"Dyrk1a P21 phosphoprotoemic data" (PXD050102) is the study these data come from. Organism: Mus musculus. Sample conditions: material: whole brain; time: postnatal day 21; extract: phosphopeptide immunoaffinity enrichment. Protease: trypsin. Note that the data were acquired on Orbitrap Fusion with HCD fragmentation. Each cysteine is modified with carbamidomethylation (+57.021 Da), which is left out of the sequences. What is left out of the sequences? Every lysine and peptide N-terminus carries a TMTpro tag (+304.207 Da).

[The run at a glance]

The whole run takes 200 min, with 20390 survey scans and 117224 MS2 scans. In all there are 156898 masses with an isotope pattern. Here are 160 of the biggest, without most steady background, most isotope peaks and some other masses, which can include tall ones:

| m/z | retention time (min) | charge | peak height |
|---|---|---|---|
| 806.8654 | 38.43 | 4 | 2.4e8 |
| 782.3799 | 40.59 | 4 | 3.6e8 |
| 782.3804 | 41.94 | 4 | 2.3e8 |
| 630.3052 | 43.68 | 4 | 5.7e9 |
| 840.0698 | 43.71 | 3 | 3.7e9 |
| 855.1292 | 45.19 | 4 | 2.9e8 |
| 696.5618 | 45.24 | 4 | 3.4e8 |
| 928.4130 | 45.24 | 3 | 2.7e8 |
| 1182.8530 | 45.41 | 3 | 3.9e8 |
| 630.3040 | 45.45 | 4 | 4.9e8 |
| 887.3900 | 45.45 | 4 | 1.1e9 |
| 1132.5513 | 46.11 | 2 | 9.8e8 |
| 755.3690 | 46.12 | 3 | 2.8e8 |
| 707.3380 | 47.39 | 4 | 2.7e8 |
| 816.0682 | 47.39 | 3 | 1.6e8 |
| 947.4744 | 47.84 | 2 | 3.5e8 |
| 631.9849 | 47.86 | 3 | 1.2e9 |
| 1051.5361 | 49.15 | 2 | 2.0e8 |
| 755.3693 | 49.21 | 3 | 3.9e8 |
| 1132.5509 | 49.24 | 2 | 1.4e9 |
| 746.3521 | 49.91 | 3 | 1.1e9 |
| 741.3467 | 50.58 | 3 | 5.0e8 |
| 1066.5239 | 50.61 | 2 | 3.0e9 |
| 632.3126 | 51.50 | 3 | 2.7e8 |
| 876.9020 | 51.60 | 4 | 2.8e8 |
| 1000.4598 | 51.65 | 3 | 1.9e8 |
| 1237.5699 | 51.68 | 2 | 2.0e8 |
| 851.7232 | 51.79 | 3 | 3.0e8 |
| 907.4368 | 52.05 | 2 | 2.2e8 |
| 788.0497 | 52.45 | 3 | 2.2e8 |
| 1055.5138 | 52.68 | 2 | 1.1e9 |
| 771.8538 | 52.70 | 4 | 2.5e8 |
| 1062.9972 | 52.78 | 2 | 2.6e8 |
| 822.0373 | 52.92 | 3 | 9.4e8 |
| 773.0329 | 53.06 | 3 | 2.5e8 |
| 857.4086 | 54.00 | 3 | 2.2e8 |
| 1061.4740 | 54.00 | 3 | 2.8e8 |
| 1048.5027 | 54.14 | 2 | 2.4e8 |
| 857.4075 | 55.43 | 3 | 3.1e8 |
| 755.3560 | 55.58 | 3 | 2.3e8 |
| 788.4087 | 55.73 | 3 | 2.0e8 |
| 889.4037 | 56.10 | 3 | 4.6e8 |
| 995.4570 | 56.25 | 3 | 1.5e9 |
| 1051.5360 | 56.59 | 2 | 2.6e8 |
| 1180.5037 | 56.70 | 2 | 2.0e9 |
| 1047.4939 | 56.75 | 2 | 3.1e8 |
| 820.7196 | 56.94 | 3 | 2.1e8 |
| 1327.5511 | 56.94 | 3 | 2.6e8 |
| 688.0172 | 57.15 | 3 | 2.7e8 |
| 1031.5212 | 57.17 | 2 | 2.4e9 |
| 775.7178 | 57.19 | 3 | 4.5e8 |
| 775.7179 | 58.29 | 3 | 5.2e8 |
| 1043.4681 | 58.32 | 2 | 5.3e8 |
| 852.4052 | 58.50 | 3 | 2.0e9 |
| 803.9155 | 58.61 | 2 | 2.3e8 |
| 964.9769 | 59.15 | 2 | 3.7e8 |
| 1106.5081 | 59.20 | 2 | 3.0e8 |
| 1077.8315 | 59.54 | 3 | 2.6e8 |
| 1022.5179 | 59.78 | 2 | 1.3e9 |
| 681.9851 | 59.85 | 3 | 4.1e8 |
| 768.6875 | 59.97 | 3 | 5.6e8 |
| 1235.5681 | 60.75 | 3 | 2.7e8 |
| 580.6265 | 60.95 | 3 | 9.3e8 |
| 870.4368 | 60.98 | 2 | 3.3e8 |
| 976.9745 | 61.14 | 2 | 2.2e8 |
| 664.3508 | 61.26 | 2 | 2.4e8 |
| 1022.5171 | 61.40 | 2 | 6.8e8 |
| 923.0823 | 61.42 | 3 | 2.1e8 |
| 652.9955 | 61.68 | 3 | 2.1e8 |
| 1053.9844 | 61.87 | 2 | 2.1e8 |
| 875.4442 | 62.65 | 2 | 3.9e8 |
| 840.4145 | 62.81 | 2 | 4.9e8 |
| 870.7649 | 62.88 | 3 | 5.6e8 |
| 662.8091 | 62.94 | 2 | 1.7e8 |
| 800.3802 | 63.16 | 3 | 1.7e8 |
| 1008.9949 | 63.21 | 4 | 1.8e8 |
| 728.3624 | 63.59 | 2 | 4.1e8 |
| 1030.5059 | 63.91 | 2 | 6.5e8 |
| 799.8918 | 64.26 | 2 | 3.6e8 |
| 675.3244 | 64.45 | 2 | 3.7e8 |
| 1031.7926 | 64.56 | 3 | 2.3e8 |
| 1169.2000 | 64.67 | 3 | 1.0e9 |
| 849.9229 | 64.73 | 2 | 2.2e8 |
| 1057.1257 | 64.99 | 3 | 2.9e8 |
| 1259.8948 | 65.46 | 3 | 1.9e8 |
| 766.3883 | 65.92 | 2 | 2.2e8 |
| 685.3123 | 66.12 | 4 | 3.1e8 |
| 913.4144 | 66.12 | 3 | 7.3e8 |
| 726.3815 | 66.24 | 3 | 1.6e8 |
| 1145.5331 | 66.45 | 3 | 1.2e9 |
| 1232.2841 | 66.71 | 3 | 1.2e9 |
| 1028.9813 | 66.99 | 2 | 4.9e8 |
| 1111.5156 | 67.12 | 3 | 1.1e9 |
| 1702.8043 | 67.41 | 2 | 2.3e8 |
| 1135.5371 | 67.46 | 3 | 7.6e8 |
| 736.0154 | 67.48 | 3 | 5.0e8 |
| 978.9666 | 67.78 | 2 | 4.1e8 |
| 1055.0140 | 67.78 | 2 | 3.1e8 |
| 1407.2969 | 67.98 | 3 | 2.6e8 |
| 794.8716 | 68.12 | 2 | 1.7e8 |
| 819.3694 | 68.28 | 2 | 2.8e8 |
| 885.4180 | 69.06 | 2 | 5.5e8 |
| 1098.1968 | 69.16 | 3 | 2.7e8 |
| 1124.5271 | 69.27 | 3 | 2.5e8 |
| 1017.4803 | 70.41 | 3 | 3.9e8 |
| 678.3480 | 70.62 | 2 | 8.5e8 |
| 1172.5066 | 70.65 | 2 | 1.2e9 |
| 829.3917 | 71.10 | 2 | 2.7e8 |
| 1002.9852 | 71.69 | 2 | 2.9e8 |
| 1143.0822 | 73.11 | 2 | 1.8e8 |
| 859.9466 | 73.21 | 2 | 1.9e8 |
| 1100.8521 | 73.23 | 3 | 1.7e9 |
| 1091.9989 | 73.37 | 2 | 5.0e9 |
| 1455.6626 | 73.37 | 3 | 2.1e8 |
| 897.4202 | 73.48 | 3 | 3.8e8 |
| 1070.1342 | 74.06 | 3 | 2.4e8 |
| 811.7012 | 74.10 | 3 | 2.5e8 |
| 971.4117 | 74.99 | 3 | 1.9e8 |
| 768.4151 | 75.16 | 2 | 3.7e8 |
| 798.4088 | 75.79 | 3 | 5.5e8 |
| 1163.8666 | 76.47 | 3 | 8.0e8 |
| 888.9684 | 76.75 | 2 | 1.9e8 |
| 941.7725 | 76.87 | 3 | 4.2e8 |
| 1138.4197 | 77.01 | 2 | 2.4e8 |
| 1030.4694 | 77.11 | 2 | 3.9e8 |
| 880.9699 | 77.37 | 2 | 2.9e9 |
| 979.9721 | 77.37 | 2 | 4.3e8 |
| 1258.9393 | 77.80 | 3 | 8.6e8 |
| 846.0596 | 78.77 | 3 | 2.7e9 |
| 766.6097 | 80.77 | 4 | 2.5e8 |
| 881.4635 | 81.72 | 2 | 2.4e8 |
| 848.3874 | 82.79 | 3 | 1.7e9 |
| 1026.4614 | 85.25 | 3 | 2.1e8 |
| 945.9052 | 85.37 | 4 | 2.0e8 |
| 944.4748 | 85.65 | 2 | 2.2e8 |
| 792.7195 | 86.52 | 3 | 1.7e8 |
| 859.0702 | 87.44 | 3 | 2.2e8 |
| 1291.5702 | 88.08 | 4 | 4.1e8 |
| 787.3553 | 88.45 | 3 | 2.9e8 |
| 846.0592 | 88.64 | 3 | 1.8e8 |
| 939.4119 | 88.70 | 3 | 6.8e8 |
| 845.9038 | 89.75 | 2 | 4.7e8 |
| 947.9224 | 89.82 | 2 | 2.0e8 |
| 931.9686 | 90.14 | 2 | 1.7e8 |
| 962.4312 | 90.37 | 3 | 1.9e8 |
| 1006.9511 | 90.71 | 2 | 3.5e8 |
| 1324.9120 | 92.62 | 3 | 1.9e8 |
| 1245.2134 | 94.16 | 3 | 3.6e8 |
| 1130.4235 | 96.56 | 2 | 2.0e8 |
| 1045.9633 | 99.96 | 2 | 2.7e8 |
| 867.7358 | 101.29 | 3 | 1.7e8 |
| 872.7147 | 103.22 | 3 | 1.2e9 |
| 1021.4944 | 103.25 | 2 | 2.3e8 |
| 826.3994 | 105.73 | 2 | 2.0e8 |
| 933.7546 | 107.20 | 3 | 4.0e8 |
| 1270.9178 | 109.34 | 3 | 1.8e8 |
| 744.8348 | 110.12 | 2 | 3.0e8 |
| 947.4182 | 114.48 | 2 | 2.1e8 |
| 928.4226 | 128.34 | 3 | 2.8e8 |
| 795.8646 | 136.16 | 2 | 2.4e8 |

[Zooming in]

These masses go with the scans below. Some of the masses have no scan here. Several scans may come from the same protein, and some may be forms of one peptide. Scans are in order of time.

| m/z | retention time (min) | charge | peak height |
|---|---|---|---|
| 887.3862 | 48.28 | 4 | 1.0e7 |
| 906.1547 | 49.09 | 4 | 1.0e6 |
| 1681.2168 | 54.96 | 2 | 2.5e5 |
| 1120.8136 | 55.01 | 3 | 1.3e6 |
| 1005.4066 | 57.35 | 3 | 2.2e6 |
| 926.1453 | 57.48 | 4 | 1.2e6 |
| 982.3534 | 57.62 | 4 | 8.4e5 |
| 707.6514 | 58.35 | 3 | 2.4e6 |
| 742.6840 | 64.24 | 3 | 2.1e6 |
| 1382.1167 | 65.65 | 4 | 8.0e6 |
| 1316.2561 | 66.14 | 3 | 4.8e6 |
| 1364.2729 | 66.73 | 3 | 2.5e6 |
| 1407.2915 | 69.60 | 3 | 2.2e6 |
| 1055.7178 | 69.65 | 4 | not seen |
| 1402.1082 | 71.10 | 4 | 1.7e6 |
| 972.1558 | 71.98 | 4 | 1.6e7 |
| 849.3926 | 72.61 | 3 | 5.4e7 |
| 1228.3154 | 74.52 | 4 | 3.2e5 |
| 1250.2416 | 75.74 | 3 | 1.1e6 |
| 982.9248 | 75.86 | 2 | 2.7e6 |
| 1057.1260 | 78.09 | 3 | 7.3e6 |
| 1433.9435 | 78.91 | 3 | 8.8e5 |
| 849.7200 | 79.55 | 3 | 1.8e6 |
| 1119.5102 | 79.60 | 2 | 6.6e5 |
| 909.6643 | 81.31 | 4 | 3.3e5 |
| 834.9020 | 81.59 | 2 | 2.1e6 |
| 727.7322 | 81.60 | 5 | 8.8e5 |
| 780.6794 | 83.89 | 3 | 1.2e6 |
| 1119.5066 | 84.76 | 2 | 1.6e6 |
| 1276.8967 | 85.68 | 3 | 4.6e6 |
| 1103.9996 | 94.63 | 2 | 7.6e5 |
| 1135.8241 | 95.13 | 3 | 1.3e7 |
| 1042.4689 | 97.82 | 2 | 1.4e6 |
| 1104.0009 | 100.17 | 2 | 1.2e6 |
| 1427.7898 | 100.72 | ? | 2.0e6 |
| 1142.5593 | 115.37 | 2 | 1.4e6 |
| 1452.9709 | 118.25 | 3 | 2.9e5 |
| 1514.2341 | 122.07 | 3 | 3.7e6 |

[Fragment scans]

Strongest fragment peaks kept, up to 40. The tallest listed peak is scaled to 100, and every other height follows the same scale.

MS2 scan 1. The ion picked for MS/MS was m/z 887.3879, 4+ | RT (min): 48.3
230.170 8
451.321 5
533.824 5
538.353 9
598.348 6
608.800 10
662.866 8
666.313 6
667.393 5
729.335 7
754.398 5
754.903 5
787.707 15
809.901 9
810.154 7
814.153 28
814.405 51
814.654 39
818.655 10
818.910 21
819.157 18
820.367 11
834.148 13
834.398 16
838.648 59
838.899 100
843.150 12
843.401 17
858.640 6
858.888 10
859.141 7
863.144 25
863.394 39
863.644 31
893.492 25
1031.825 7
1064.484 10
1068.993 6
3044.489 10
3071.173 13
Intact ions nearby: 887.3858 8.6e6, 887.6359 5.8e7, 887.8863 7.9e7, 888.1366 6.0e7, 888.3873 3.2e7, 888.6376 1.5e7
Likeliest peptide: EKAEEEGGS[Phospho]EEEGS[Phospho]DRS[Phospho]PQESK, probability 85%
Protein: Neurofilament medium polypeptide (Nefm, P08553)
Peaks accounted for:
538.35: y2
662.87: b6^2
598.35: b5^2
754.90: b9-98^2 M+1
533.82: b4^2
754.40: b9-98^2
667.39: y3
451.32: y1

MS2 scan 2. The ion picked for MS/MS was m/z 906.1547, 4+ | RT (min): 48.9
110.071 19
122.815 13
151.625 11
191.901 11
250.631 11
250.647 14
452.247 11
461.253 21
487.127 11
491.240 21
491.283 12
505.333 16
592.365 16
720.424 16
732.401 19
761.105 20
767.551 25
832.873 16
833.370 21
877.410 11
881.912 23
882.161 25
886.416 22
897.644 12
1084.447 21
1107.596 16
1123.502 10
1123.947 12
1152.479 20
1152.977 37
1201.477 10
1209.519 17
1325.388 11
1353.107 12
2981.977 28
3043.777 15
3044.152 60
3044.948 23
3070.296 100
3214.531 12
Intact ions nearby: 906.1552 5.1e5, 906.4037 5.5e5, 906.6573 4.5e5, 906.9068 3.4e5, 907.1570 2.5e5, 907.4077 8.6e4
Likeliest peptide: SISQNSSVLHEEEDERSCSES[Phospho]DTQLSQR, probability 40%; or SISQNSSVLHEEEDERSCS[Phospho]ESDTQLSQR, probability 25%; or SISQNSSVLHEEEDERS[Phospho]CSESDTQLSQR, probability 20%
Protein: E3 ubiquitin ligase Rnf157 (Rnf157, Q3TEL6)
Peaks accounted for under the best match:
1152.98: y19-98^2 M+1
833.37: y14-98^2 M+1
1152.48: y19-98^2
110.07: Imm-H
732.40: y6
592.37: b3
720.42: b4
505.33: b2
1107.60: b8
832.87: y14-98^2
1201.48: y19^2

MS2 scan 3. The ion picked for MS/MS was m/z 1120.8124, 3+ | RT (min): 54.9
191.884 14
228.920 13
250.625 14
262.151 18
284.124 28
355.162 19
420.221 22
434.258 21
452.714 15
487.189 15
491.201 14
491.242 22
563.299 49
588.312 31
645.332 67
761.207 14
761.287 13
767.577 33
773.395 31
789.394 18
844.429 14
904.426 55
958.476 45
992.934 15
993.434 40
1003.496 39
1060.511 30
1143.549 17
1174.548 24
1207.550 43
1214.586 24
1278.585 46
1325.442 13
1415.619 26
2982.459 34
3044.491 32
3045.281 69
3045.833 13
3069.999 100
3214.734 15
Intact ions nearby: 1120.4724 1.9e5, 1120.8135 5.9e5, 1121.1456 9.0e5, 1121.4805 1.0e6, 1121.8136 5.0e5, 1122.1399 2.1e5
Likeliest peptide: EEPEDVGM[Oxidation]APGEASQGS[Phospho]DSEGGAQGPASASR, probability 85%; or EEPEDVGM[Oxidation]APGEAS[Phospho]QGSDSEGGAQGPASASR, probability 10%
Protein: (E3-independent) E2 ubiquitin-conjugating enzyme UBE2O (Ube2o, Q6ZPJ3)
Peaks accounted for under the best match:
645.33: y7
904.43: b5
563.30: b2
1278.59: b9
958.48: y11
1207.55: b8
1003.50: b6
588.31: y6
773.40: y8
1060.51: b7
284.12: internal PGE
1415.62: y16-98
1174.55: y13
1214.59: b9-64
420.22: y4
434.26: b1
355.16: internal APGE
789.39: b4
262.15: y2
1143.55: b8-64
992.93: y22-98^2
844.43: y9

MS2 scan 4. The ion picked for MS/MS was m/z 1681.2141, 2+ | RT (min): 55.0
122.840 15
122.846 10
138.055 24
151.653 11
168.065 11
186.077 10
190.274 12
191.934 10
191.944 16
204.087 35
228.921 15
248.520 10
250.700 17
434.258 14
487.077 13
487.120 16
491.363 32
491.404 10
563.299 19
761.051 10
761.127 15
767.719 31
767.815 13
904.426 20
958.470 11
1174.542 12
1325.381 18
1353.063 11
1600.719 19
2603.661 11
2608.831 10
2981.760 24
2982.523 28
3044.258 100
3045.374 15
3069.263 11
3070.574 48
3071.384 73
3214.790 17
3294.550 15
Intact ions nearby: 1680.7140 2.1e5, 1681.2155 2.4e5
Likeliest peptide: EEPEDVGM[Oxidation]APGEAS[Phospho]QGSDSEGGAQGPASASR as its M+1 isotope, probability 30%; or EEPEDVGM[Oxidation]APGEASQGS[Phospho]DSEGGAQGPASASR as its M+1 isotope, probability 25%
Protein: (E3-independent) E2 ubiquitin-conjugating enzyme UBE2O (Ube2o, Q6ZPJ3), if the peptide is right
Peaks accounted for under the best match:
904.43: b5
563.30: b2
434.26: b1
1174.54: y13
958.47: y11

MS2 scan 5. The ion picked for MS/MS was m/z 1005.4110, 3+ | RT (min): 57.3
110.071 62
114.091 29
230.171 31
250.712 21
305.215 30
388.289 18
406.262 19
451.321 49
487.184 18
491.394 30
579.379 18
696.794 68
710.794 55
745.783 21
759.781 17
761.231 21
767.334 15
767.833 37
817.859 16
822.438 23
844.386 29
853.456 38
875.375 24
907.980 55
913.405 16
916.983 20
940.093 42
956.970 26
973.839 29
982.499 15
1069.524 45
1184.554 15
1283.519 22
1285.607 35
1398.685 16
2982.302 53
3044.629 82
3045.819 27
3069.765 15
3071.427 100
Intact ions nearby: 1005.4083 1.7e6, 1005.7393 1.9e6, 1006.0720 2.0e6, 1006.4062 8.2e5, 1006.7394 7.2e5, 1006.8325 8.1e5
Likeliest peptide: TCYDS[Phospho]EDS[Phospho]GHLTDSECNQK, probability 99%
Protein: Ubiquitin carboxyl-terminal hydrolase 54 (Usp54, Q8BL06)
Peaks accounted for:
110.07: Imm-H
451.32: y1
1069.52: y6
853.46: y4
1285.61: y8
305.22: cleaved tag
844.39: b4
406.26: b1
579.38: y2
759.78: b10-98^2
913.41: b5-98
1398.69: y9
1184.55: y7
982.50: y5

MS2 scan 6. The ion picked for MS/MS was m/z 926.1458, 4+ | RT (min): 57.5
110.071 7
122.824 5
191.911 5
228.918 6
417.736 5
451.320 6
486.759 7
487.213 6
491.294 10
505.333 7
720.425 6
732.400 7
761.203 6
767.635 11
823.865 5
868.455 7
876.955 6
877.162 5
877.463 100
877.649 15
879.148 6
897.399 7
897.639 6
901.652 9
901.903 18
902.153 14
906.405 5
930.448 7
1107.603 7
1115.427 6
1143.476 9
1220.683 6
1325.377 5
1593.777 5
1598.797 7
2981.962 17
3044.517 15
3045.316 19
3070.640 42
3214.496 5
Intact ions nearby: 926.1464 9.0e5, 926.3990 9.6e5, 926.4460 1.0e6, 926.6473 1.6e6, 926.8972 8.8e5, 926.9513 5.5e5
Likeliest peptide: SISQNSSVLHEEEDERSCS[Phospho]ES[Phospho]DTQLSQR, probability 45%; or SISQNSSVLHEEEDERS[Phospho]CSES[Phospho]DTQLSQR, probability 30%
Protein: E3 ubiquitin ligase Rnf157 (Rnf157, Q3TEL6), if the peptide is right
Peaks accounted for under the best match:
901.90: prec-98^4 M+1
902.15: prec-98^4 M+2
1143.48: y9
901.65: prec-98^4
732.40: y6
1107.60: b8
110.07: Imm-H
505.33: b2
930.45: b14^2
1598.80: b12-17
720.43: b4
1220.68: b9

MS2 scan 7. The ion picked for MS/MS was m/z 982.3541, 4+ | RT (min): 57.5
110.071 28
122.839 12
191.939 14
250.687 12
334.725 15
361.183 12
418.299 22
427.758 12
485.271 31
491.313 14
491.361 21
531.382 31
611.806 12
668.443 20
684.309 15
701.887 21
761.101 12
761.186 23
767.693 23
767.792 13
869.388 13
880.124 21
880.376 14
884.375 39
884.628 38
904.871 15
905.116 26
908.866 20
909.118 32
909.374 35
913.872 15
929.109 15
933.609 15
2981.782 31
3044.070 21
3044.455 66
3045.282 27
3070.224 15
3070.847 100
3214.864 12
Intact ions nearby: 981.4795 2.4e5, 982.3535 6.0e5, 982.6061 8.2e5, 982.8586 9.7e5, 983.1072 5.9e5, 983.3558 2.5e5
Likeliest peptide: LIHGEDS[Phospho]DSEGDDDGRGS[Phospho]S[Phospho]GCS[Phospho]EAGGAGHEEGR, probability 20%; or LIHGEDS[Phospho]DS[Phospho]EGDDDGRGS[Phospho]SGCS[Phospho]EAGGAGHEEGR, probability 20%; or LIHGEDS[Phospho]DS[Phospho]EGDDDGRGSS[Phospho]GCS[Phospho]EAGGAGHEEGR, probability 15%; or LIHGEDS[Phospho]DS[Phospho]EGDDDGRGS[Phospho]S[Phospho]GCSEAGGAGHEEGR, probability 15%
Protein: (E3-independent) E2 ubiquitin-conjugating enzyme UBE2O (Ube2o, Q6ZPJ3), if the peptide is right
Peaks accounted for under the best match:
485.27: b6^2
531.38: b2
110.07: Imm-H
418.30: b1
668.44: b3
334.73: b3^2
684.31: y6
869.39: y9
361.18: y3
427.76: b5^2

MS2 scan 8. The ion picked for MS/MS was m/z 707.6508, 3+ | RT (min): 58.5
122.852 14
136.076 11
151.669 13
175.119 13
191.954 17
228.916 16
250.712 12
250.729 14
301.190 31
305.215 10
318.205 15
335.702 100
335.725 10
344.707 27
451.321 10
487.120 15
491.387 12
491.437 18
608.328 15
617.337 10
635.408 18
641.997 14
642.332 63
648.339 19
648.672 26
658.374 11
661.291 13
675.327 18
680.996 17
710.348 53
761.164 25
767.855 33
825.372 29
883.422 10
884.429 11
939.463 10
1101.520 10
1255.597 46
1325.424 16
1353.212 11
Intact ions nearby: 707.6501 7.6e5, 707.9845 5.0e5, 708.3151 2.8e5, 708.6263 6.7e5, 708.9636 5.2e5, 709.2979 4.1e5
Likeliest peptide: RAS[Phospho]S[Phospho]PGYIDSPTYSR, probability 85%
Protein: Actin-binding LIM protein 3 (Ablim3, Q69ZX8)
Peaks accounted for:
710.35: y6
1255.60: y11
301.19: b3-98^2
825.37: y7
175.12: y1
136.08: Imm-Y
1101.52: y9
305.22: cleaved tag

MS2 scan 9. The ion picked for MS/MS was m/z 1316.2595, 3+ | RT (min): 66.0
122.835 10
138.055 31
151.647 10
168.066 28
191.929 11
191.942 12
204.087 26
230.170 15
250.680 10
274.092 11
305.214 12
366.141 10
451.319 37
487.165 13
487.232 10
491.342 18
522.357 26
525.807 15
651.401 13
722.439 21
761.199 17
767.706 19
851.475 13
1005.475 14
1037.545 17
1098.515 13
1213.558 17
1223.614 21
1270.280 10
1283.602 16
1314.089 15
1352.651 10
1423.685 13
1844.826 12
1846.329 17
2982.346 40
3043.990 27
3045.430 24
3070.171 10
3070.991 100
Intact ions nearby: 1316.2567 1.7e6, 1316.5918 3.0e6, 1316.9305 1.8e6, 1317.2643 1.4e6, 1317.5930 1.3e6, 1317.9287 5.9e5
Likeliest peptide: S[Phospho]EKDEGEQEEEEGETEAEGEGEEAEAK, probability 90%
Protein: Neurofilament medium polypeptide (Nefm, P08553)
Peaks accounted for:
451.32: y1
522.36: y2
1223.61: y9
722.44: y4
1037.55: y7
1213.56: b16-98^2
1283.60: prec-98^3
525.81: b4-98^2
1005.48: b12-98^2
1423.69: y11
651.40: y3
1098.52: b14-98^2
851.48: y5
305.21: cleaved tag
1352.65: y10

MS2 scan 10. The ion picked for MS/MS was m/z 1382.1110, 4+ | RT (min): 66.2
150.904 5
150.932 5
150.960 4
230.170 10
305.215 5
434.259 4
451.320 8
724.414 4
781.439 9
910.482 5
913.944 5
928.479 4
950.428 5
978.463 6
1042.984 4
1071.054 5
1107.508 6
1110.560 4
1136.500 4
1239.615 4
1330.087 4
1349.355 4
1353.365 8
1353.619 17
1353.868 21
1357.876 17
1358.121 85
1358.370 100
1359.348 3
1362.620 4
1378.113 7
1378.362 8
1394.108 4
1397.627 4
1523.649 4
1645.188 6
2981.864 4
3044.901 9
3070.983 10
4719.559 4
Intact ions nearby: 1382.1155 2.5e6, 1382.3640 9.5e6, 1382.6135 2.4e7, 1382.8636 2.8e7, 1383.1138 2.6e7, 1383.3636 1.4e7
Likeliest peptide: EEEEEGEKEEEEEGQEEEEEEDEGVKS[Phospho]DQAEEGGSEK, probability 90%
Protein: Neurofilament medium polypeptide (Nefm, P08553)
Peaks accounted for:
781.44: y5
451.32: y1
1107.51: b13^2
978.46: b11^2
910.48: y6
913.94: b10^2
950.43: b5
305.22: cleaved tag
1042.98: b12^2
434.26: b1
1136.50: b7
1110.56: y8
724.41: y4

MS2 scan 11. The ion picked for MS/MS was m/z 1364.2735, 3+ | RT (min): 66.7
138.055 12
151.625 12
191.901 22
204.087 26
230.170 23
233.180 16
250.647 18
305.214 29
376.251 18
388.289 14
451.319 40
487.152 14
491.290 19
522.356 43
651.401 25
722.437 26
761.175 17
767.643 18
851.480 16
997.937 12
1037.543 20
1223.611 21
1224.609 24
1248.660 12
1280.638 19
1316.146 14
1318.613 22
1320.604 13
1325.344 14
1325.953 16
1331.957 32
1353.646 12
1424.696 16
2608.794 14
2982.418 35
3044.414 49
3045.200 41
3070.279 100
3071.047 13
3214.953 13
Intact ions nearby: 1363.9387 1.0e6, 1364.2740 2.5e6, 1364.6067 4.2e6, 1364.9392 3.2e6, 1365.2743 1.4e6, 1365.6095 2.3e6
Likeliest peptide: GSS[Phospho]EKDEGEQEEEEGETEAEGEGEEAEAK, probability 35%; or GS[Phospho]SEKDEGEQEEEEGETEAEGEGEEAEAK, probability 30%; or GSSEKDEGEQEEEEGET[Phospho]EAEGEGEEAEAK, probability 25%
Protein: Neurofilament medium polypeptide (Nefm, P08553)
Peaks accounted for under the best match:
522.36: y2
451.32: y1
305.21: cleaved tag
722.44: y4
651.40: y3
1224.61: y9 M+1
1223.61: y9
1037.54: y7
851.48: y5

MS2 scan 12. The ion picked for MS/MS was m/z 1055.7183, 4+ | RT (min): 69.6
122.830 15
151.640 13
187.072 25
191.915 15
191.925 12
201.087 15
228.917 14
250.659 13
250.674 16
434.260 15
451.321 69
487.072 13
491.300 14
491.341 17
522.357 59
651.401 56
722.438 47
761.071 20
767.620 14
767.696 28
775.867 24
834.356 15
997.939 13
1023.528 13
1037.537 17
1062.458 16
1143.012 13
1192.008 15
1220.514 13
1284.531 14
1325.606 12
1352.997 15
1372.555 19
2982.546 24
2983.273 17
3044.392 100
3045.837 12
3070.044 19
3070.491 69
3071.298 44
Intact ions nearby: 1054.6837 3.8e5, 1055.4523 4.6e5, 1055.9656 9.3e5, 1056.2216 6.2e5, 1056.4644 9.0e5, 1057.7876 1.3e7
Likeliest peptide: EGS[Phospho]SEKDEGEQEEEEGETEAEGEGEEAEAK, probability 35%; or EGSS[Phospho]EKDEGEQEEEEGETEAEGEGEEAEAK, probability 20%
Protein: Neurofilament medium polypeptide (Nefm, P08553), if the peptide is right
Peaks accounted for under the best match:
451.32: y1
522.36: y2
651.40: y3
722.44: y4
775.87: b8^2
1037.54: y7
434.26: b1

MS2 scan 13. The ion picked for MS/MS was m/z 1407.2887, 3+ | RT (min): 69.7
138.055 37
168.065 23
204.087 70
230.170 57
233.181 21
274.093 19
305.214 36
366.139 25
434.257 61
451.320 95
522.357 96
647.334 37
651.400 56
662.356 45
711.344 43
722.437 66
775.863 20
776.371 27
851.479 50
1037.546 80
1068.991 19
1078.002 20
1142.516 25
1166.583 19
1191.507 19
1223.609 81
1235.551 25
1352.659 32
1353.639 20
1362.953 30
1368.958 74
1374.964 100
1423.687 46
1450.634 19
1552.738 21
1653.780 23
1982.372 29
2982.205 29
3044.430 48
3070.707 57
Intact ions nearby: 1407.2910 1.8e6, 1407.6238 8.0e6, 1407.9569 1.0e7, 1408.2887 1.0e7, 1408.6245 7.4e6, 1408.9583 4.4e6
Compared with scan 9, the neutral mass is about 273.09 Da heavier. The peaks in common include scan 9's y2, y3, y4, y5, y7, y9, y10 and y11.
Likeliest peptide: EGS[Phospho]SEKDEGEQEEEEGETEAEGEGEEAEAK, probability 50%; or EGSS[Phospho]EKDEGEQEEEEGETEAEGEGEEAEAK, probability 50%
Protein: Neurofilament medium polypeptide (Nefm, P08553)
Peaks accounted for under the best match:
522.36: y2
451.32: y1
1223.61: y9
1037.55: y7
722.44: y4
434.26: b1
651.40: y3
851.48: y5
1423.69: y11
662.36: b7-98^2
711.34: b7^2
647.33: b4-98
305.21: cleaved tag
1352.66: y10
776.37: b5-98
1653.78: y13
1552.74: y12
775.86: b8^2
1166.58: y8

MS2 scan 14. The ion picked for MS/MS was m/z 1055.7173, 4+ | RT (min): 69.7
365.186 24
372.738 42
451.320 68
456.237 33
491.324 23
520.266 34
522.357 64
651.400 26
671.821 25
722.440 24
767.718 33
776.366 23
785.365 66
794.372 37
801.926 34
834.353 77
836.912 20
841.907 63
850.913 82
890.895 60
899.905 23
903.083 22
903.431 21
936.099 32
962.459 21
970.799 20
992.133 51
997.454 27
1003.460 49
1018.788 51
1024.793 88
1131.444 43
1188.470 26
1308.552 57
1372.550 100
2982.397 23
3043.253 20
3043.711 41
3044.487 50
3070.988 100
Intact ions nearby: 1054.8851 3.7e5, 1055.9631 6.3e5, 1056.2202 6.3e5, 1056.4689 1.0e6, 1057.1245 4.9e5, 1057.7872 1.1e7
Likeliest peptide: EGS[Phospho]SEKDEGEQEEEEGETEAEGEGEEAEAK, probability 25%; or EGSS[Phospho]EKDEGEQEEEEGETEAEGEGEEAEAK, probability 20%; or EGSSEKDEGEQEEEEGET[Phospho]EAEGEGEEAEAK, probability 10%
Protein: Neurofilament medium polypeptide (Nefm, P08553), if the peptide is right
Peaks accounted for under the best match:
451.32: y1
522.36: y2
997.45: b12^2
651.40: y3
722.44: y4

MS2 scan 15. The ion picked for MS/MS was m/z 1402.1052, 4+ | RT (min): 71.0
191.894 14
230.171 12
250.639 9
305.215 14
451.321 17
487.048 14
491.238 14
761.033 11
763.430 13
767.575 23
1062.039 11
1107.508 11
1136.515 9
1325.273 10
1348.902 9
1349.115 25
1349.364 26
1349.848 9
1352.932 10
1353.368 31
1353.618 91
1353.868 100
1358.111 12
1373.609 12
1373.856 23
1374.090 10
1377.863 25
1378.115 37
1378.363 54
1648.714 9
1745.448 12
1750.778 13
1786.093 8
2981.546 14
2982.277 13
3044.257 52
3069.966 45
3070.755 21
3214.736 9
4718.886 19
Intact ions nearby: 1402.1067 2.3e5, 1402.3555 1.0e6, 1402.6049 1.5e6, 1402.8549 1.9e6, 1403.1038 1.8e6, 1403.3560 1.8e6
Likeliest peptide: EEEEEGEKEEEEEGQEEEEEEDEGVKS[Phospho]DQAEEGGS[Phospho]EK, probability 60%
Protein: Neurofilament medium polypeptide (Nefm, P08553), if the peptide is right
Peaks accounted for:
3044.26: b20
451.32: y1
305.22: cleaved tag
763.43: y5-98
1107.51: b13^2

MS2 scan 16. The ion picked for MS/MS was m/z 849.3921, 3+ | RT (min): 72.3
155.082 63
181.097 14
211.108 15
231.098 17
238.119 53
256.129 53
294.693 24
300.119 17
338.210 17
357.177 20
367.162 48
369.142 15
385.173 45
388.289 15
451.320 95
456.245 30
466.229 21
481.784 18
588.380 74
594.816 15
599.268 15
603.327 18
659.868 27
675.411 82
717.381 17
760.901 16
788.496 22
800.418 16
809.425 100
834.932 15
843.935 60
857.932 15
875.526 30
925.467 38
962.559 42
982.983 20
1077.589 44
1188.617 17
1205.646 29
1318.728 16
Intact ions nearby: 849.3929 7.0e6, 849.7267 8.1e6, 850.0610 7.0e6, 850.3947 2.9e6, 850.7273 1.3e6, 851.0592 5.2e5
Likeliest peptide: FS[Phospho]SGGEEEDFDRSMHK, probability 35%; or FSS[Phospho]GGEEEDFDRSMHK, probability 25%
Protein: Actin-binding LIM protein 3 (Ablim3, Q69ZX8), if the peptide is right
Peaks accounted for under the best match:
451.32: y1
588.38: y2
1077.59: y6
962.56: y5
294.69: y2^2
481.78: y5^2

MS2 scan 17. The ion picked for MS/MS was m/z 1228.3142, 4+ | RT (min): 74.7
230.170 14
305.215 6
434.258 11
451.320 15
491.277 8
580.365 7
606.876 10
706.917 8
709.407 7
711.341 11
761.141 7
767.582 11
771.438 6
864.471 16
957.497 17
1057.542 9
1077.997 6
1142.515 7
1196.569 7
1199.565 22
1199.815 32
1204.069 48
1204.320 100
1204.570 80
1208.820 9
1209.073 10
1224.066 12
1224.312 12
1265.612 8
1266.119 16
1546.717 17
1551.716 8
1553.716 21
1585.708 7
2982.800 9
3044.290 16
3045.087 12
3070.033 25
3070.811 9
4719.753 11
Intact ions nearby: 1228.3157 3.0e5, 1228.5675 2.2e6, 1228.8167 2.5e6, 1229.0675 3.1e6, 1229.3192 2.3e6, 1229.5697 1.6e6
Likeliest peptide: EGS[Phospho]SEKDEGEQEEEEGETEAEGEGEEAEAKEEK, probability 50%; or EGSS[Phospho]EKDEGEQEEEEGETEAEGEGEEAEAKEEK, probability 35%
Protein: Neurofilament medium polypeptide (Nefm, P08553)
Peaks accounted for under the best match:
957.50: y12^2
864.47: y10^2
1266.12: y18^2 M+1
451.32: y1
1224.07: prec-17^4
1224.31: prec-17^4 M+1
711.34: b7^2
434.26: b1
606.88: y5^2
1057.54: y14^2
706.92: y7^2
1265.61: y18^2
491.28: b2
580.37: y2
709.41: y3
771.44: y8^2
305.22: cleaved tag

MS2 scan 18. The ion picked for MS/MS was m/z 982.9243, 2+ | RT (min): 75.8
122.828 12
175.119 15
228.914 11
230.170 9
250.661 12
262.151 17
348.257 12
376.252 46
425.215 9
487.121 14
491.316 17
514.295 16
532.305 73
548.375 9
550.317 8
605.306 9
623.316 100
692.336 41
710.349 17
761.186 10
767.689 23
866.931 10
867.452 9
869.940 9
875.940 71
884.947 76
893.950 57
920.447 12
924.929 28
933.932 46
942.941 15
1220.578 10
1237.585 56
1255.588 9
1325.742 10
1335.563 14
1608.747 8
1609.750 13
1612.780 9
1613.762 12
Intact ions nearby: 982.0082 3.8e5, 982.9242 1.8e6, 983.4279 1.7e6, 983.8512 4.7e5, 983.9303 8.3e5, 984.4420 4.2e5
Likeliest peptide: ASS[Phospho]PGYIDS[Phospho]PTYSR, probability 95%
Protein: Actin-binding LIM protein 3 (Ablim3, Q69ZX8)
Peaks accounted for:
623.32: y5
532.31: b3-98
1237.59: y11-98
376.25: b1
933.93: prec-98^2
692.34: y6-98
262.15: y2
175.12: y1
1335.56: y11
920.45: y8-98
348.26: a1
425.22: y3
605.31: y5-18

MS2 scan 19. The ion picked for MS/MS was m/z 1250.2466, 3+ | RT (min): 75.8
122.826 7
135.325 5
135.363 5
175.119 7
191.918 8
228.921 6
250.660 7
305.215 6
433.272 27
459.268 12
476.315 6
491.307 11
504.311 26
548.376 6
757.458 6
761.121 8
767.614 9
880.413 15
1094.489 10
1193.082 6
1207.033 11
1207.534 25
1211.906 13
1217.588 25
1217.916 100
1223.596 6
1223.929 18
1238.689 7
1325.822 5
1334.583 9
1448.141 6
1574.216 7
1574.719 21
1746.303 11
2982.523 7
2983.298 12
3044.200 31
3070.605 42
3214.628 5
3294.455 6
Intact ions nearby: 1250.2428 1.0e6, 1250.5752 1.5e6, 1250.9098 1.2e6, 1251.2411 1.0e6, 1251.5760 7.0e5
Likeliest peptide: QAPGVGAVGGAS[Phospho]PEREEVGAGYNSEDEYEAAAAR, probability 60%
Protein: OTU domain-containing protein 5 (Otud5, Q3U2S4), if the peptide is right
Peaks accounted for:
1217.92: prec-98^3 M+1
433.27: b1
504.31: b2
1217.59: prec-98^3
1207.53: y22^2 M+1
1574.72: y32-98^2 M+1
880.41: y8
459.27: y5
1207.03: y22^2
1238.69: b12-98
1574.22: y32-98^2
175.12: y1
476.32: a2
757.46: b5
305.22: cleaved tag

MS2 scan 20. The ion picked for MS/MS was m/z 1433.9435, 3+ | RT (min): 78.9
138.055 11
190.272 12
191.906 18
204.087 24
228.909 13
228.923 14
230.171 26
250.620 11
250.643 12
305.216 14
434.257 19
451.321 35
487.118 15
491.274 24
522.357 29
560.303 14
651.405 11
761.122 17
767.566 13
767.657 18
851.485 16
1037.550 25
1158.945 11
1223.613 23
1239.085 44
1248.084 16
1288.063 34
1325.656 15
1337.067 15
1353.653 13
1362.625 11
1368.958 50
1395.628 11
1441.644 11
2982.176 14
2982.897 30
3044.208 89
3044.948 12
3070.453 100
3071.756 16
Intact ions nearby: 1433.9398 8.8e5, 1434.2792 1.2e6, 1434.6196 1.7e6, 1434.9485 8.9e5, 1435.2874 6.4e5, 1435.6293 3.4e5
Likeliest peptide: EGS[Phospho]S[Phospho]EKDEGEQEEEEGETEAEGEGEEAEAK, probability 45%; or EGS[Phospho]SEKDEGEQEEEEGET[Phospho]EAEGEGEEAEAK, probability 30%; or EGSS[Phospho]EKDEGEQEEEEGET[Phospho]EAEGEGEEAEAK, probability 15%
Protein: Neurofilament medium polypeptide (Nefm, P08553)
Peaks accounted for under the best match:
451.32: y1
522.36: y2
1037.55: y7
491.27: b2
1223.61: y9
434.26: b1
851.49: y5
560.30: b3-98
305.22: cleaved tag
651.41: y3

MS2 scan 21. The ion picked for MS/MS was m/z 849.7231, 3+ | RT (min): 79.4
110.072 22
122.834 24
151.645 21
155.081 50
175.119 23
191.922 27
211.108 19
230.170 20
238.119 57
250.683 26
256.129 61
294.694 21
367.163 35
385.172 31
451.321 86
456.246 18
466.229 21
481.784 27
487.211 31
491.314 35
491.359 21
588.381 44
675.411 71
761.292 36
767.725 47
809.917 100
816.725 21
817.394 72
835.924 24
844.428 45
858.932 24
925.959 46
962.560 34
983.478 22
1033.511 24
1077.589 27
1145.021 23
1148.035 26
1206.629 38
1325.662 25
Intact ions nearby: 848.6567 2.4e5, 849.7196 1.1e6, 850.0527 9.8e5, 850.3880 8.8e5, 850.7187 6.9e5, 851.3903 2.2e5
Likeliest peptide: FS[Phospho]SGGEEEDFDRSMHK as its M+1 isotope, probability 40%; or FSS[Phospho]GGEEEDFDRSMHK as its M+1 isotope, probability 30%
Protein: Actin-binding LIM protein 3 (Ablim3, Q69ZX8), if the peptide is right
Peaks accounted for under the best match:
451.32: y1
588.38: y2
1206.63: y7-18
962.56: y5
481.78: y5^2
1077.59: y6
110.07: Imm-H
816.73: prec-98^3
294.69: y2^2

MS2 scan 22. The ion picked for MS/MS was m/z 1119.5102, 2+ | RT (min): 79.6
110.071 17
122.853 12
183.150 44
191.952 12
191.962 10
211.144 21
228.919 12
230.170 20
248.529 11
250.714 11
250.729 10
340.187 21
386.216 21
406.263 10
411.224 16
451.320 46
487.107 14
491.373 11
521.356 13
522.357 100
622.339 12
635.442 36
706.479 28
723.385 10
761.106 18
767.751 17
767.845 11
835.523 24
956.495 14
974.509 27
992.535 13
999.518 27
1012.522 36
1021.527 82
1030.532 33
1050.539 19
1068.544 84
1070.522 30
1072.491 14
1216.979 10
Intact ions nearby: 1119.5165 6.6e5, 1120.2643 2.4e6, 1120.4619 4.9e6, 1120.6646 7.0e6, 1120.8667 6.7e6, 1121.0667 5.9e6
Likeliest peptide: TSETS[Phospho]IS[Phospho]PPGSSIGSPNR, probability 60%; or TSETS[Phospho]ISPPGSSIGS[Phospho]PNR, probability 15%
Protein: Actin-binding LIM protein 3 (Ablim3, Q69ZX8), if the peptide is right
Peaks accounted for under the best match:
1068.54: y11
1070.52: prec-98^2
386.22: y3
1050.54: y11-18
1072.49: b7-98
622.34: b3
723.39: b4
406.26: b1

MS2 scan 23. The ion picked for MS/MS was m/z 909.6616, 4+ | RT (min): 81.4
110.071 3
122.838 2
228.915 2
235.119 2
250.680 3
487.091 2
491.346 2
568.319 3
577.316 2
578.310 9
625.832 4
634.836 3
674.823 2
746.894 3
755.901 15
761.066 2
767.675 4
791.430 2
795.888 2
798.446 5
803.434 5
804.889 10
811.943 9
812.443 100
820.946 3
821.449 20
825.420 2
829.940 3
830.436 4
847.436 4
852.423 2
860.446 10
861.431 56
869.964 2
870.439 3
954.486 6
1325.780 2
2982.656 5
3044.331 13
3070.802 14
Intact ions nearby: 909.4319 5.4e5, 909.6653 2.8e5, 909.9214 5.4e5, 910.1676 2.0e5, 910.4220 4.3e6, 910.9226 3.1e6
Likeliest peptide: ASDPHLGTLS[Phospho]PEDSELETHDM[Oxidation]FPDTIHSR as its M+1 isotope, probability 35%; or ASDPHLGTLSPEDS[Phospho]ELETHDM[Oxidation]FPDTIHSR as its M+1 isotope, probability 10%; or ASDPHLGT[Phospho]LSPEDSELETHDM[Oxidation]FPDTIHSR as its M+1 isotope, probability 5%
Protein: Mitogen-activated protein kinase kinase kinase kinase 2 (Map4k2, Q61161), if the peptide is right
Peaks accounted for under the best match:
578.31: b3
954.49: y8-18
847.44: b14-98^2
110.07: Imm-H
825.42: y7

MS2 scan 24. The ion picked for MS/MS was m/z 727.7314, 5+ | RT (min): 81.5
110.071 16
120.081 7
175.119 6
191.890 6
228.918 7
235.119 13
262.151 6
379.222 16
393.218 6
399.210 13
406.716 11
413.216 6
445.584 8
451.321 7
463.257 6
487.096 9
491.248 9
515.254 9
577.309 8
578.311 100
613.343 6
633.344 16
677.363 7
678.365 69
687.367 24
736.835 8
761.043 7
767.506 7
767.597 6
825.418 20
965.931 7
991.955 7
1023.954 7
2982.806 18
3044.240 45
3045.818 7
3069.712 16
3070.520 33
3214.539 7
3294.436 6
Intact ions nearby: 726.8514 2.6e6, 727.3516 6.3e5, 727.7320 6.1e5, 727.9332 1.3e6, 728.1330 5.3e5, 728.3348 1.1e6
Likeliest peptide: ASDPHLGTLS[Phospho]PEDSELETHDM[Oxidation]FPDTIHSR, probability 75%; or ASDPHLGT[Phospho]LSPEDSELETHDM[Oxidation]FPDTIHSR, probability 15%
Protein: Mitogen-activated protein kinase kinase kinase kinase 2 (Map4k2, Q61161)
Peaks accounted for under the best match:
578.31: b3
825.42: y7
110.07: Imm-H
633.34: b10-98^2
399.21: y3
406.72: b5^2
736.84: y12^2
965.93: y16^2
120.08: Imm-F
175.12: y1
262.15: y2
613.34: y5
463.26: b6^2
413.22: y7^2

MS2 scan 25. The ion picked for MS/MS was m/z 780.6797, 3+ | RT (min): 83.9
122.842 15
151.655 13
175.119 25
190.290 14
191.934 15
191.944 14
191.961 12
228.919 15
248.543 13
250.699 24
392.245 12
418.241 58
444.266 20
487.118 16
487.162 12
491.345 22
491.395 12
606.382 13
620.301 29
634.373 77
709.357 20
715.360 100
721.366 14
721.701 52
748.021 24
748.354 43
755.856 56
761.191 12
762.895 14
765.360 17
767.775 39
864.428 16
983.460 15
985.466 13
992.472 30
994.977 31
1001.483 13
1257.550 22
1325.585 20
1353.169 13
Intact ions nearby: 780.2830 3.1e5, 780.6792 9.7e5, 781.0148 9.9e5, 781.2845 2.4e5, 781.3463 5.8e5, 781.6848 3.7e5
Likeliest peptide: SLEPRPWS[Phospho]S[Phospho]TDSDGSVR, probability 45%; or SLEPRPWSS[Phospho]T[Phospho]DSDGSVR, probability 20%; or SLEPRPWS[Phospho]ST[Phospho]DSDGSVR, probability 20%
Protein: R3H domain-containing protein 2 (R3hdm2, Q80TM6)
Peaks accounted for under the best match:
634.37: b3
418.24: y4
748.35: prec-98^3 M+1
620.30: y6
175.12: y1
748.02: prec-98^3
444.27: b5^2
606.38: a3
392.25: b1

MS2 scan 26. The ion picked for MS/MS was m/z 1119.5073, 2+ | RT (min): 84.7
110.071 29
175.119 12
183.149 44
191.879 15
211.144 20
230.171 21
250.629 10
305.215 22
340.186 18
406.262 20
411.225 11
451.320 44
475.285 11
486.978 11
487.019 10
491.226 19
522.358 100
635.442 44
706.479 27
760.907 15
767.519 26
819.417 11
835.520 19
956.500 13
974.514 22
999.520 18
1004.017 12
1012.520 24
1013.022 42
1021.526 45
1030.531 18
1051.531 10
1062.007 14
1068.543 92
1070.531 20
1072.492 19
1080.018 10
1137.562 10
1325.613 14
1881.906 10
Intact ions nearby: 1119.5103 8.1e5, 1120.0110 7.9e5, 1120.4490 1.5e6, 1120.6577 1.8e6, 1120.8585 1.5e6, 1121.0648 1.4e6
Likeliest peptide: TS[Phospho]ETSIS[Phospho]PPGSSIGSPNR, probability 60%; or TSET[Phospho]SIS[Phospho]PPGSSIGSPNR, probability 15%; or TSETS[Phospho]IS[Phospho]PPGSSIGSPNR, probability 10%
Protein: Actin-binding LIM protein 3 (Ablim3, Q69ZX8)
Peaks accounted for under the best match:
1068.54: y11
305.22: cleaved tag
1070.53: prec-98^2
406.26: b1
1072.49: b7-98
175.12: y1
475.29: b2-98
1137.56: y12-98
1051.53: y11-17

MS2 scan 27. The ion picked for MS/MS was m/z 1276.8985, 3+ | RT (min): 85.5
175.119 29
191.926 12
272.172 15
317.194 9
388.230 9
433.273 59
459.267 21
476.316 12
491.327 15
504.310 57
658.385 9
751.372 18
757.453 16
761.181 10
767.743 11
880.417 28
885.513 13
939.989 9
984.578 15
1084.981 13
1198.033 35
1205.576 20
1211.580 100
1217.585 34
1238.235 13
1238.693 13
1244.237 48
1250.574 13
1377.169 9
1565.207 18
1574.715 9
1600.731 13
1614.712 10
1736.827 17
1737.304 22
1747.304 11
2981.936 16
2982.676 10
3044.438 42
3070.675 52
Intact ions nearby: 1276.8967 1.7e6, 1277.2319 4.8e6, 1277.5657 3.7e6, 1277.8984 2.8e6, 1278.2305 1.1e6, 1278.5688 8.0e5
Likeliest peptide: QAPGVGAVGGAS[Phospho]PEREEVGAGYNS[Phospho]EDEYEAAAAR, probability 85%
Protein: OTU domain-containing protein 5 (Otud5, Q3U2S4)
Peaks accounted for:
433.27: b1
504.31: b2
1244.24: prec-98^3
1198.03: y22-98^2
175.12: y1
880.42: y8
459.27: y5
751.37: y7
757.45: b5
984.58: b8
1084.98: y20-98^2
1238.69: b12-98
885.51: b7
476.32: a2
317.19: y3
388.23: y4
939.99: b17-98^2
658.39: b4

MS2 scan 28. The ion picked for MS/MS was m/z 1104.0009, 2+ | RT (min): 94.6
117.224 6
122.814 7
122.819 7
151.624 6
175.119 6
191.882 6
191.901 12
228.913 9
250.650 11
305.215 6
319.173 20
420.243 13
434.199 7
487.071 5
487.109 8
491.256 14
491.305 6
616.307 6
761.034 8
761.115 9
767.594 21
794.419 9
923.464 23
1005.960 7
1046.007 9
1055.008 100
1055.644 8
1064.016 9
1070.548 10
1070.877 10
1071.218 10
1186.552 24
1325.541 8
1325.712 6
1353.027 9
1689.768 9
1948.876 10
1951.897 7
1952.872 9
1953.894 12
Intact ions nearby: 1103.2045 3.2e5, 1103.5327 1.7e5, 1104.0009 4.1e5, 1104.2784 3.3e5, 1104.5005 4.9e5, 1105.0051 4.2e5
Likeliest peptide: DSSSLEPMAAAELS[Phospho]DSGR, probability 90%
Protein: (E3-independent) E2 ubiquitin-conjugating enzyme UBE2O (Ube2o, Q6ZPJ3)
Peaks accounted for:
1055.01: prec-98^2
1186.55: y12-98
923.46: b6
319.17: y3
420.24: b1
1689.77: y17-98
794.42: b5
434.20: y4
175.12: y1
616.31: y6-98
305.22: cleaved tag

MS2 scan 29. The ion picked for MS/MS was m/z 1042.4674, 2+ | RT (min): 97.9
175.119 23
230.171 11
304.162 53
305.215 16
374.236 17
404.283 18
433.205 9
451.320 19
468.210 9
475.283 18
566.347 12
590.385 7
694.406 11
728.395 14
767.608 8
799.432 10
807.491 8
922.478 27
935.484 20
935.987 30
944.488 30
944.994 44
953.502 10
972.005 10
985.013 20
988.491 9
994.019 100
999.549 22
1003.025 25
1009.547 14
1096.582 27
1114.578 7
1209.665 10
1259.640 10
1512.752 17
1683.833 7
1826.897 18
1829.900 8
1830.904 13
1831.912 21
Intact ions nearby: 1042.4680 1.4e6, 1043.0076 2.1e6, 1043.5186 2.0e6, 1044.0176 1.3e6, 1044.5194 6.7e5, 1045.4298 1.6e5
Likeliest peptide: VSVGNLS[Phospho]VTS[Phospho]QDEER, probability 45%; or VSVGNLS[Phospho]VT[Phospho]SQDEER, probability 20%; or VSVGNLSVT[Phospho]S[Phospho]QDEER, probability 15%
Protein: E3 ubiquitin-protein ligase RNF149 (Rnf149, Q3U2C5)
Peaks accounted for under the best match:
304.16: y2
175.12: y1
404.28: b1
305.22: cleaved tag
433.21: y3
590.39: b3

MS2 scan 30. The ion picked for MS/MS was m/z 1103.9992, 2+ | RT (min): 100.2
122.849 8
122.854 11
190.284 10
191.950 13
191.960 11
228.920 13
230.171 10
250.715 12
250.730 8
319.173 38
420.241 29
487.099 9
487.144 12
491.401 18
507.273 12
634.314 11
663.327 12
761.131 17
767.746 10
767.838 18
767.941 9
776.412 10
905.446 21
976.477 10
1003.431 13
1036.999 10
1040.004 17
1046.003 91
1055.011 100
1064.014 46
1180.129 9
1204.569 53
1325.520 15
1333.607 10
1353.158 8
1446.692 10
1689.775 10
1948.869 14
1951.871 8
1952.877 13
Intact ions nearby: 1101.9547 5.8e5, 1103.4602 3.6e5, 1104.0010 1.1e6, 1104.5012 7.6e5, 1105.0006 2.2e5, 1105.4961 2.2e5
Likeliest peptide: DSSS[Phospho]LEPMAAAELSDSGR, probability 55%; or DSS[Phospho]SLEPMAAAELSDSGR, probability 40%
Protein: (E3-independent) E2 ubiquitin-conjugating enzyme UBE2O (Ube2o, Q6ZPJ3)
Peaks accounted for under the best match:
1055.01: prec-98^2
1204.57: y12
319.17: y3
420.24: b1
905.45: y9
1003.43: b6
663.33: b4-98
507.27: b2
634.31: y6
976.48: y10
1689.78: y17-98
776.41: b5-98
1333.61: y13
1446.69: y14

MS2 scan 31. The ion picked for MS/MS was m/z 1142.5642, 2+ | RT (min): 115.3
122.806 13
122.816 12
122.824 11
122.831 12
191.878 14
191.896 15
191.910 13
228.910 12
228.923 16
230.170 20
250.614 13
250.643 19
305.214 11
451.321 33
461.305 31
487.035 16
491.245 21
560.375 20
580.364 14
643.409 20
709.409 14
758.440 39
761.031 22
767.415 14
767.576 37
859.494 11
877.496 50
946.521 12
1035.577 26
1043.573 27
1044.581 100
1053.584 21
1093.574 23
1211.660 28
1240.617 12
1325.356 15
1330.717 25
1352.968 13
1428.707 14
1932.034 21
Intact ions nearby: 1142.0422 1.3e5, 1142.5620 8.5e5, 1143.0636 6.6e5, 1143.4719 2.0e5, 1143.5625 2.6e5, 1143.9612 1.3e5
Likeliest peptide: GVVT[Phospho]N[Deamidated]GLDVS[Phospho]PAEEK, probability 90%
Protein: Neurofilament medium polypeptide (Nefm, P08553)
Peaks accounted for:
877.50: y5
758.44: b5-98
451.32: y1
461.31: b2
1043.57: b8-98
1330.72: y10-98
1093.57: prec-98^2
643.41: b4-98
560.38: b3
580.36: y2
1428.71: y10
709.41: y3
946.52: y6-98
1240.62: b9
859.49: y5-18
305.21: cleaved tag

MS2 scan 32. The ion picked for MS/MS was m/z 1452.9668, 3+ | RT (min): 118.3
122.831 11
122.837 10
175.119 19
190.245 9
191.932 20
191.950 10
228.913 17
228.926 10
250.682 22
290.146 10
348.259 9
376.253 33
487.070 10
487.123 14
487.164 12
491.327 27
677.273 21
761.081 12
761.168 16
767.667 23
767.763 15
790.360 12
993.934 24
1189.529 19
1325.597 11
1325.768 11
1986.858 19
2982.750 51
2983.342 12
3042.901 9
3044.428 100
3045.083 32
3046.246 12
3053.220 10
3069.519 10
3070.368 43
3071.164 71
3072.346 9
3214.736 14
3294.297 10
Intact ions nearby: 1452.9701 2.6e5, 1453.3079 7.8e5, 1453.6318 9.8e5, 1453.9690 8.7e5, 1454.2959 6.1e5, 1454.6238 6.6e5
Likeliest peptide: APSEGEET[Phospho]PAESPDSNFAGLPAGEQDAEGNDIIEEEDR, probability 35%; or APSEGEETPAES[Phospho]PDSNFAGLPAGEQDAEGNDIIEEEDR, probability 20%; or APS[Phospho]EGEETPAESPDSNFAGLPAGEQDAEGNDIIEEEDR, probability 5%
Protein: E3 ubiquitin ligase Rnf157 (Rnf157, Q3TEL6), if the peptide is right
Peaks accounted for under the best match:
3070.37: b28-98
376.25: b1
993.93: y18^2
677.27: y5
1986.86: y18
1189.53: y10
175.12: y1
790.36: y6
290.15: y2
348.26: a1

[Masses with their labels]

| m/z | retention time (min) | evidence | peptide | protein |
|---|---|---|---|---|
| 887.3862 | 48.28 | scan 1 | EKAEEEGGS[Phospho]EEEGS[Phospho]DRS[Phospho]PQESK | Nefm |
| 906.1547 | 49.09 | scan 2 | SISQNSSVLHEEEDERSCSES[Phospho]DTQLSQR (site uncertain) | Rnf157 |
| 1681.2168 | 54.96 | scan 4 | EEPEDVGM[Oxidation]APGEAS[Phospho]QGSDSEGGAQGPASASR as its M+1 isotope (only a guess) | Ube2o, if the peptide is right |
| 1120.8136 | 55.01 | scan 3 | EEPEDVGM[Oxidation]APGEASQGS[Phospho]DSEGGAQGPASASR (site uncertain) | Ube2o |
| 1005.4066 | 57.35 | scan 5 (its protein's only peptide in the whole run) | TCYDS[Phospho]EDS[Phospho]GHLTDSECNQK | Usp54 (rests on one peptide) |
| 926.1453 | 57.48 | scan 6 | SISQNSSVLHEEEDERSCS[Phospho]ES[Phospho]DTQLSQR (only a guess) | Rnf157, if the peptide is right |
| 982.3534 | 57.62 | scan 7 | LIHGEDS[Phospho]DSEGDDDGRGS[Phospho]S[Phospho]GCS[Phospho]EAGGAGHEEGR (only a guess) | Ube2o, if the peptide is right |
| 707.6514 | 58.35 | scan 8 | RAS[Phospho]S[Phospho]PGYIDSPTYSR | Ablim3 |
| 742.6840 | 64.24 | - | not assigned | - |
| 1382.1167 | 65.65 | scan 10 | EEEEEGEKEEEEEGQEEEEEEDEGVKS[Phospho]DQAEEGGSEK | Nefm |
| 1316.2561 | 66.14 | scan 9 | S[Phospho]EKDEGEQEEEEGETEAEGEGEEAEAK | Nefm |
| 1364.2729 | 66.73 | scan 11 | GSS[Phospho]EKDEGEQEEEEGETEAEGEGEEAEAK (site uncertain) | Nefm |
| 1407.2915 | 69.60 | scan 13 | EGS[Phospho]SEKDEGEQEEEEGETEAEGEGEEAEAK (site uncertain) | Nefm |
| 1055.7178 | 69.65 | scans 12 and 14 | EGS[Phospho]SEKDEGEQEEEEGETEAEGEGEEAEAK (only a guess) | Nefm, if the peptide is right |
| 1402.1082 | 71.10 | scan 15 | EEEEEGEKEEEEEGQEEEEEEDEGVKS[Phospho]DQAEEGGS[Phospho]EK (uncertain) | Nefm, if the peptide is right |
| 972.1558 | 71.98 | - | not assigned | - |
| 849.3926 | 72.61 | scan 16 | FS[Phospho]SGGEEEDFDRSMHK (only a guess) | Ablim3, if the peptide is right |
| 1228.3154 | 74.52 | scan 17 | EGS[Phospho]SEKDEGEQEEEEGETEAEGEGEEAEAKEEK (site uncertain) | Nefm |
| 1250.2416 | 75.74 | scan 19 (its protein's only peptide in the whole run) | QAPGVGAVGGAS[Phospho]PEREEVGAGYNSEDEYEAAAAR (uncertain) | Otud5, if the peptide is right (rests on one peptide) |
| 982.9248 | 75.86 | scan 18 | ASS[Phospho]PGYIDS[Phospho]PTYSR | Ablim3 |
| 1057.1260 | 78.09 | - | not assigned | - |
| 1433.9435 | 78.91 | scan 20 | EGS[Phospho]S[Phospho]EKDEGEQEEEEGETEAEGEGEEAEAK (site uncertain) | Nefm |
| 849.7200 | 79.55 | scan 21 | FS[Phospho]SGGEEEDFDRSMHK as its M+1 isotope (only a guess) | Ablim3, if the peptide is right |
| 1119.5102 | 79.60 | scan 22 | TSETS[Phospho]IS[Phospho]PPGSSIGSPNR (uncertain) | Ablim3, if the peptide is right |
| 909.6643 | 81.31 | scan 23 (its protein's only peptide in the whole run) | ASDPHLGTLS[Phospho]PEDSELETHDM[Oxidation]FPDTIHSR as its M+1 isotope (only a guess) | Map4k2, if the peptide is right (rests on one peptide) |
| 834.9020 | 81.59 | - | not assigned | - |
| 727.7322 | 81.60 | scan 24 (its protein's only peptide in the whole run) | ASDPHLGTLS[Phospho]PEDSELETHDM[Oxidation]FPDTIHSR (site uncertain) | Map4k2 (rests on one peptide) |
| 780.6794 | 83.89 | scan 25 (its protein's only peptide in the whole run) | SLEPRPWS[Phospho]S[Phospho]TDSDGSVR (site uncertain) | R3hdm2 (rests on one peptide) |
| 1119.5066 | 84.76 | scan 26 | TS[Phospho]ETSIS[Phospho]PPGSSIGSPNR (site uncertain) | Ablim3 |
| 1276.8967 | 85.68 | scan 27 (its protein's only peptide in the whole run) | QAPGVGAVGGAS[Phospho]PEREEVGAGYNS[Phospho]EDEYEAAAAR | Otud5 (rests on one peptide) |
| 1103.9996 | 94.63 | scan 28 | DSSSLEPMAAAELS[Phospho]DSGR | Ube2o |
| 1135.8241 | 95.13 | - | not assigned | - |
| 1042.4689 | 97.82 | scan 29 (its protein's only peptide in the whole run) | VSVGNLS[Phospho]VTS[Phospho]QDEER (site uncertain) | Rnf149 (rests on one peptide) |
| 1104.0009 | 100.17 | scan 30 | DSSS[Phospho]LEPMAAAELSDSGR (site uncertain) | Ube2o |
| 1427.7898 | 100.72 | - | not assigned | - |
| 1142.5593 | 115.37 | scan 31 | GVVT[Phospho]N[Deamidated]GLDVS[Phospho]PAEEK | Nefm |
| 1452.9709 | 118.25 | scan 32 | APSEGEET[Phospho]PAESPDSNFAGLPAGEQDAEGNDIIEEEDR (only a guess) | Rnf157, if the peptide is right |
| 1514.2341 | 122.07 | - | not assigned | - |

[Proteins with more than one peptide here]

- Scans 1, 9, 10, 11, 13, 17, 20 and 31: 7 peptides of Neurofilament medium polypeptide (Nefm, P08553). These scans cover residues 511-580, 707-728 and 760-774 of its 848 residues. Scans 12, 14 and 15 may belong here too.
- Scans 3, 28 and 30: 2 peptides of (E3-independent) E2 ubiquitin-conjugating enzyme UBE2O (Ube2o, Q6ZPJ3). These scans cover residues 1162-1210 of its 1288 residues. Scans 4 and 7 may belong here too.
- Scans 8, 18 and 26: 3 peptides of Actin-binding LIM protein 3 (Ablim3, Q69ZX8). These scans cover residues 276-293 and 370-384 of its 682 residues. Scans 16, 21 and 22 may belong here too.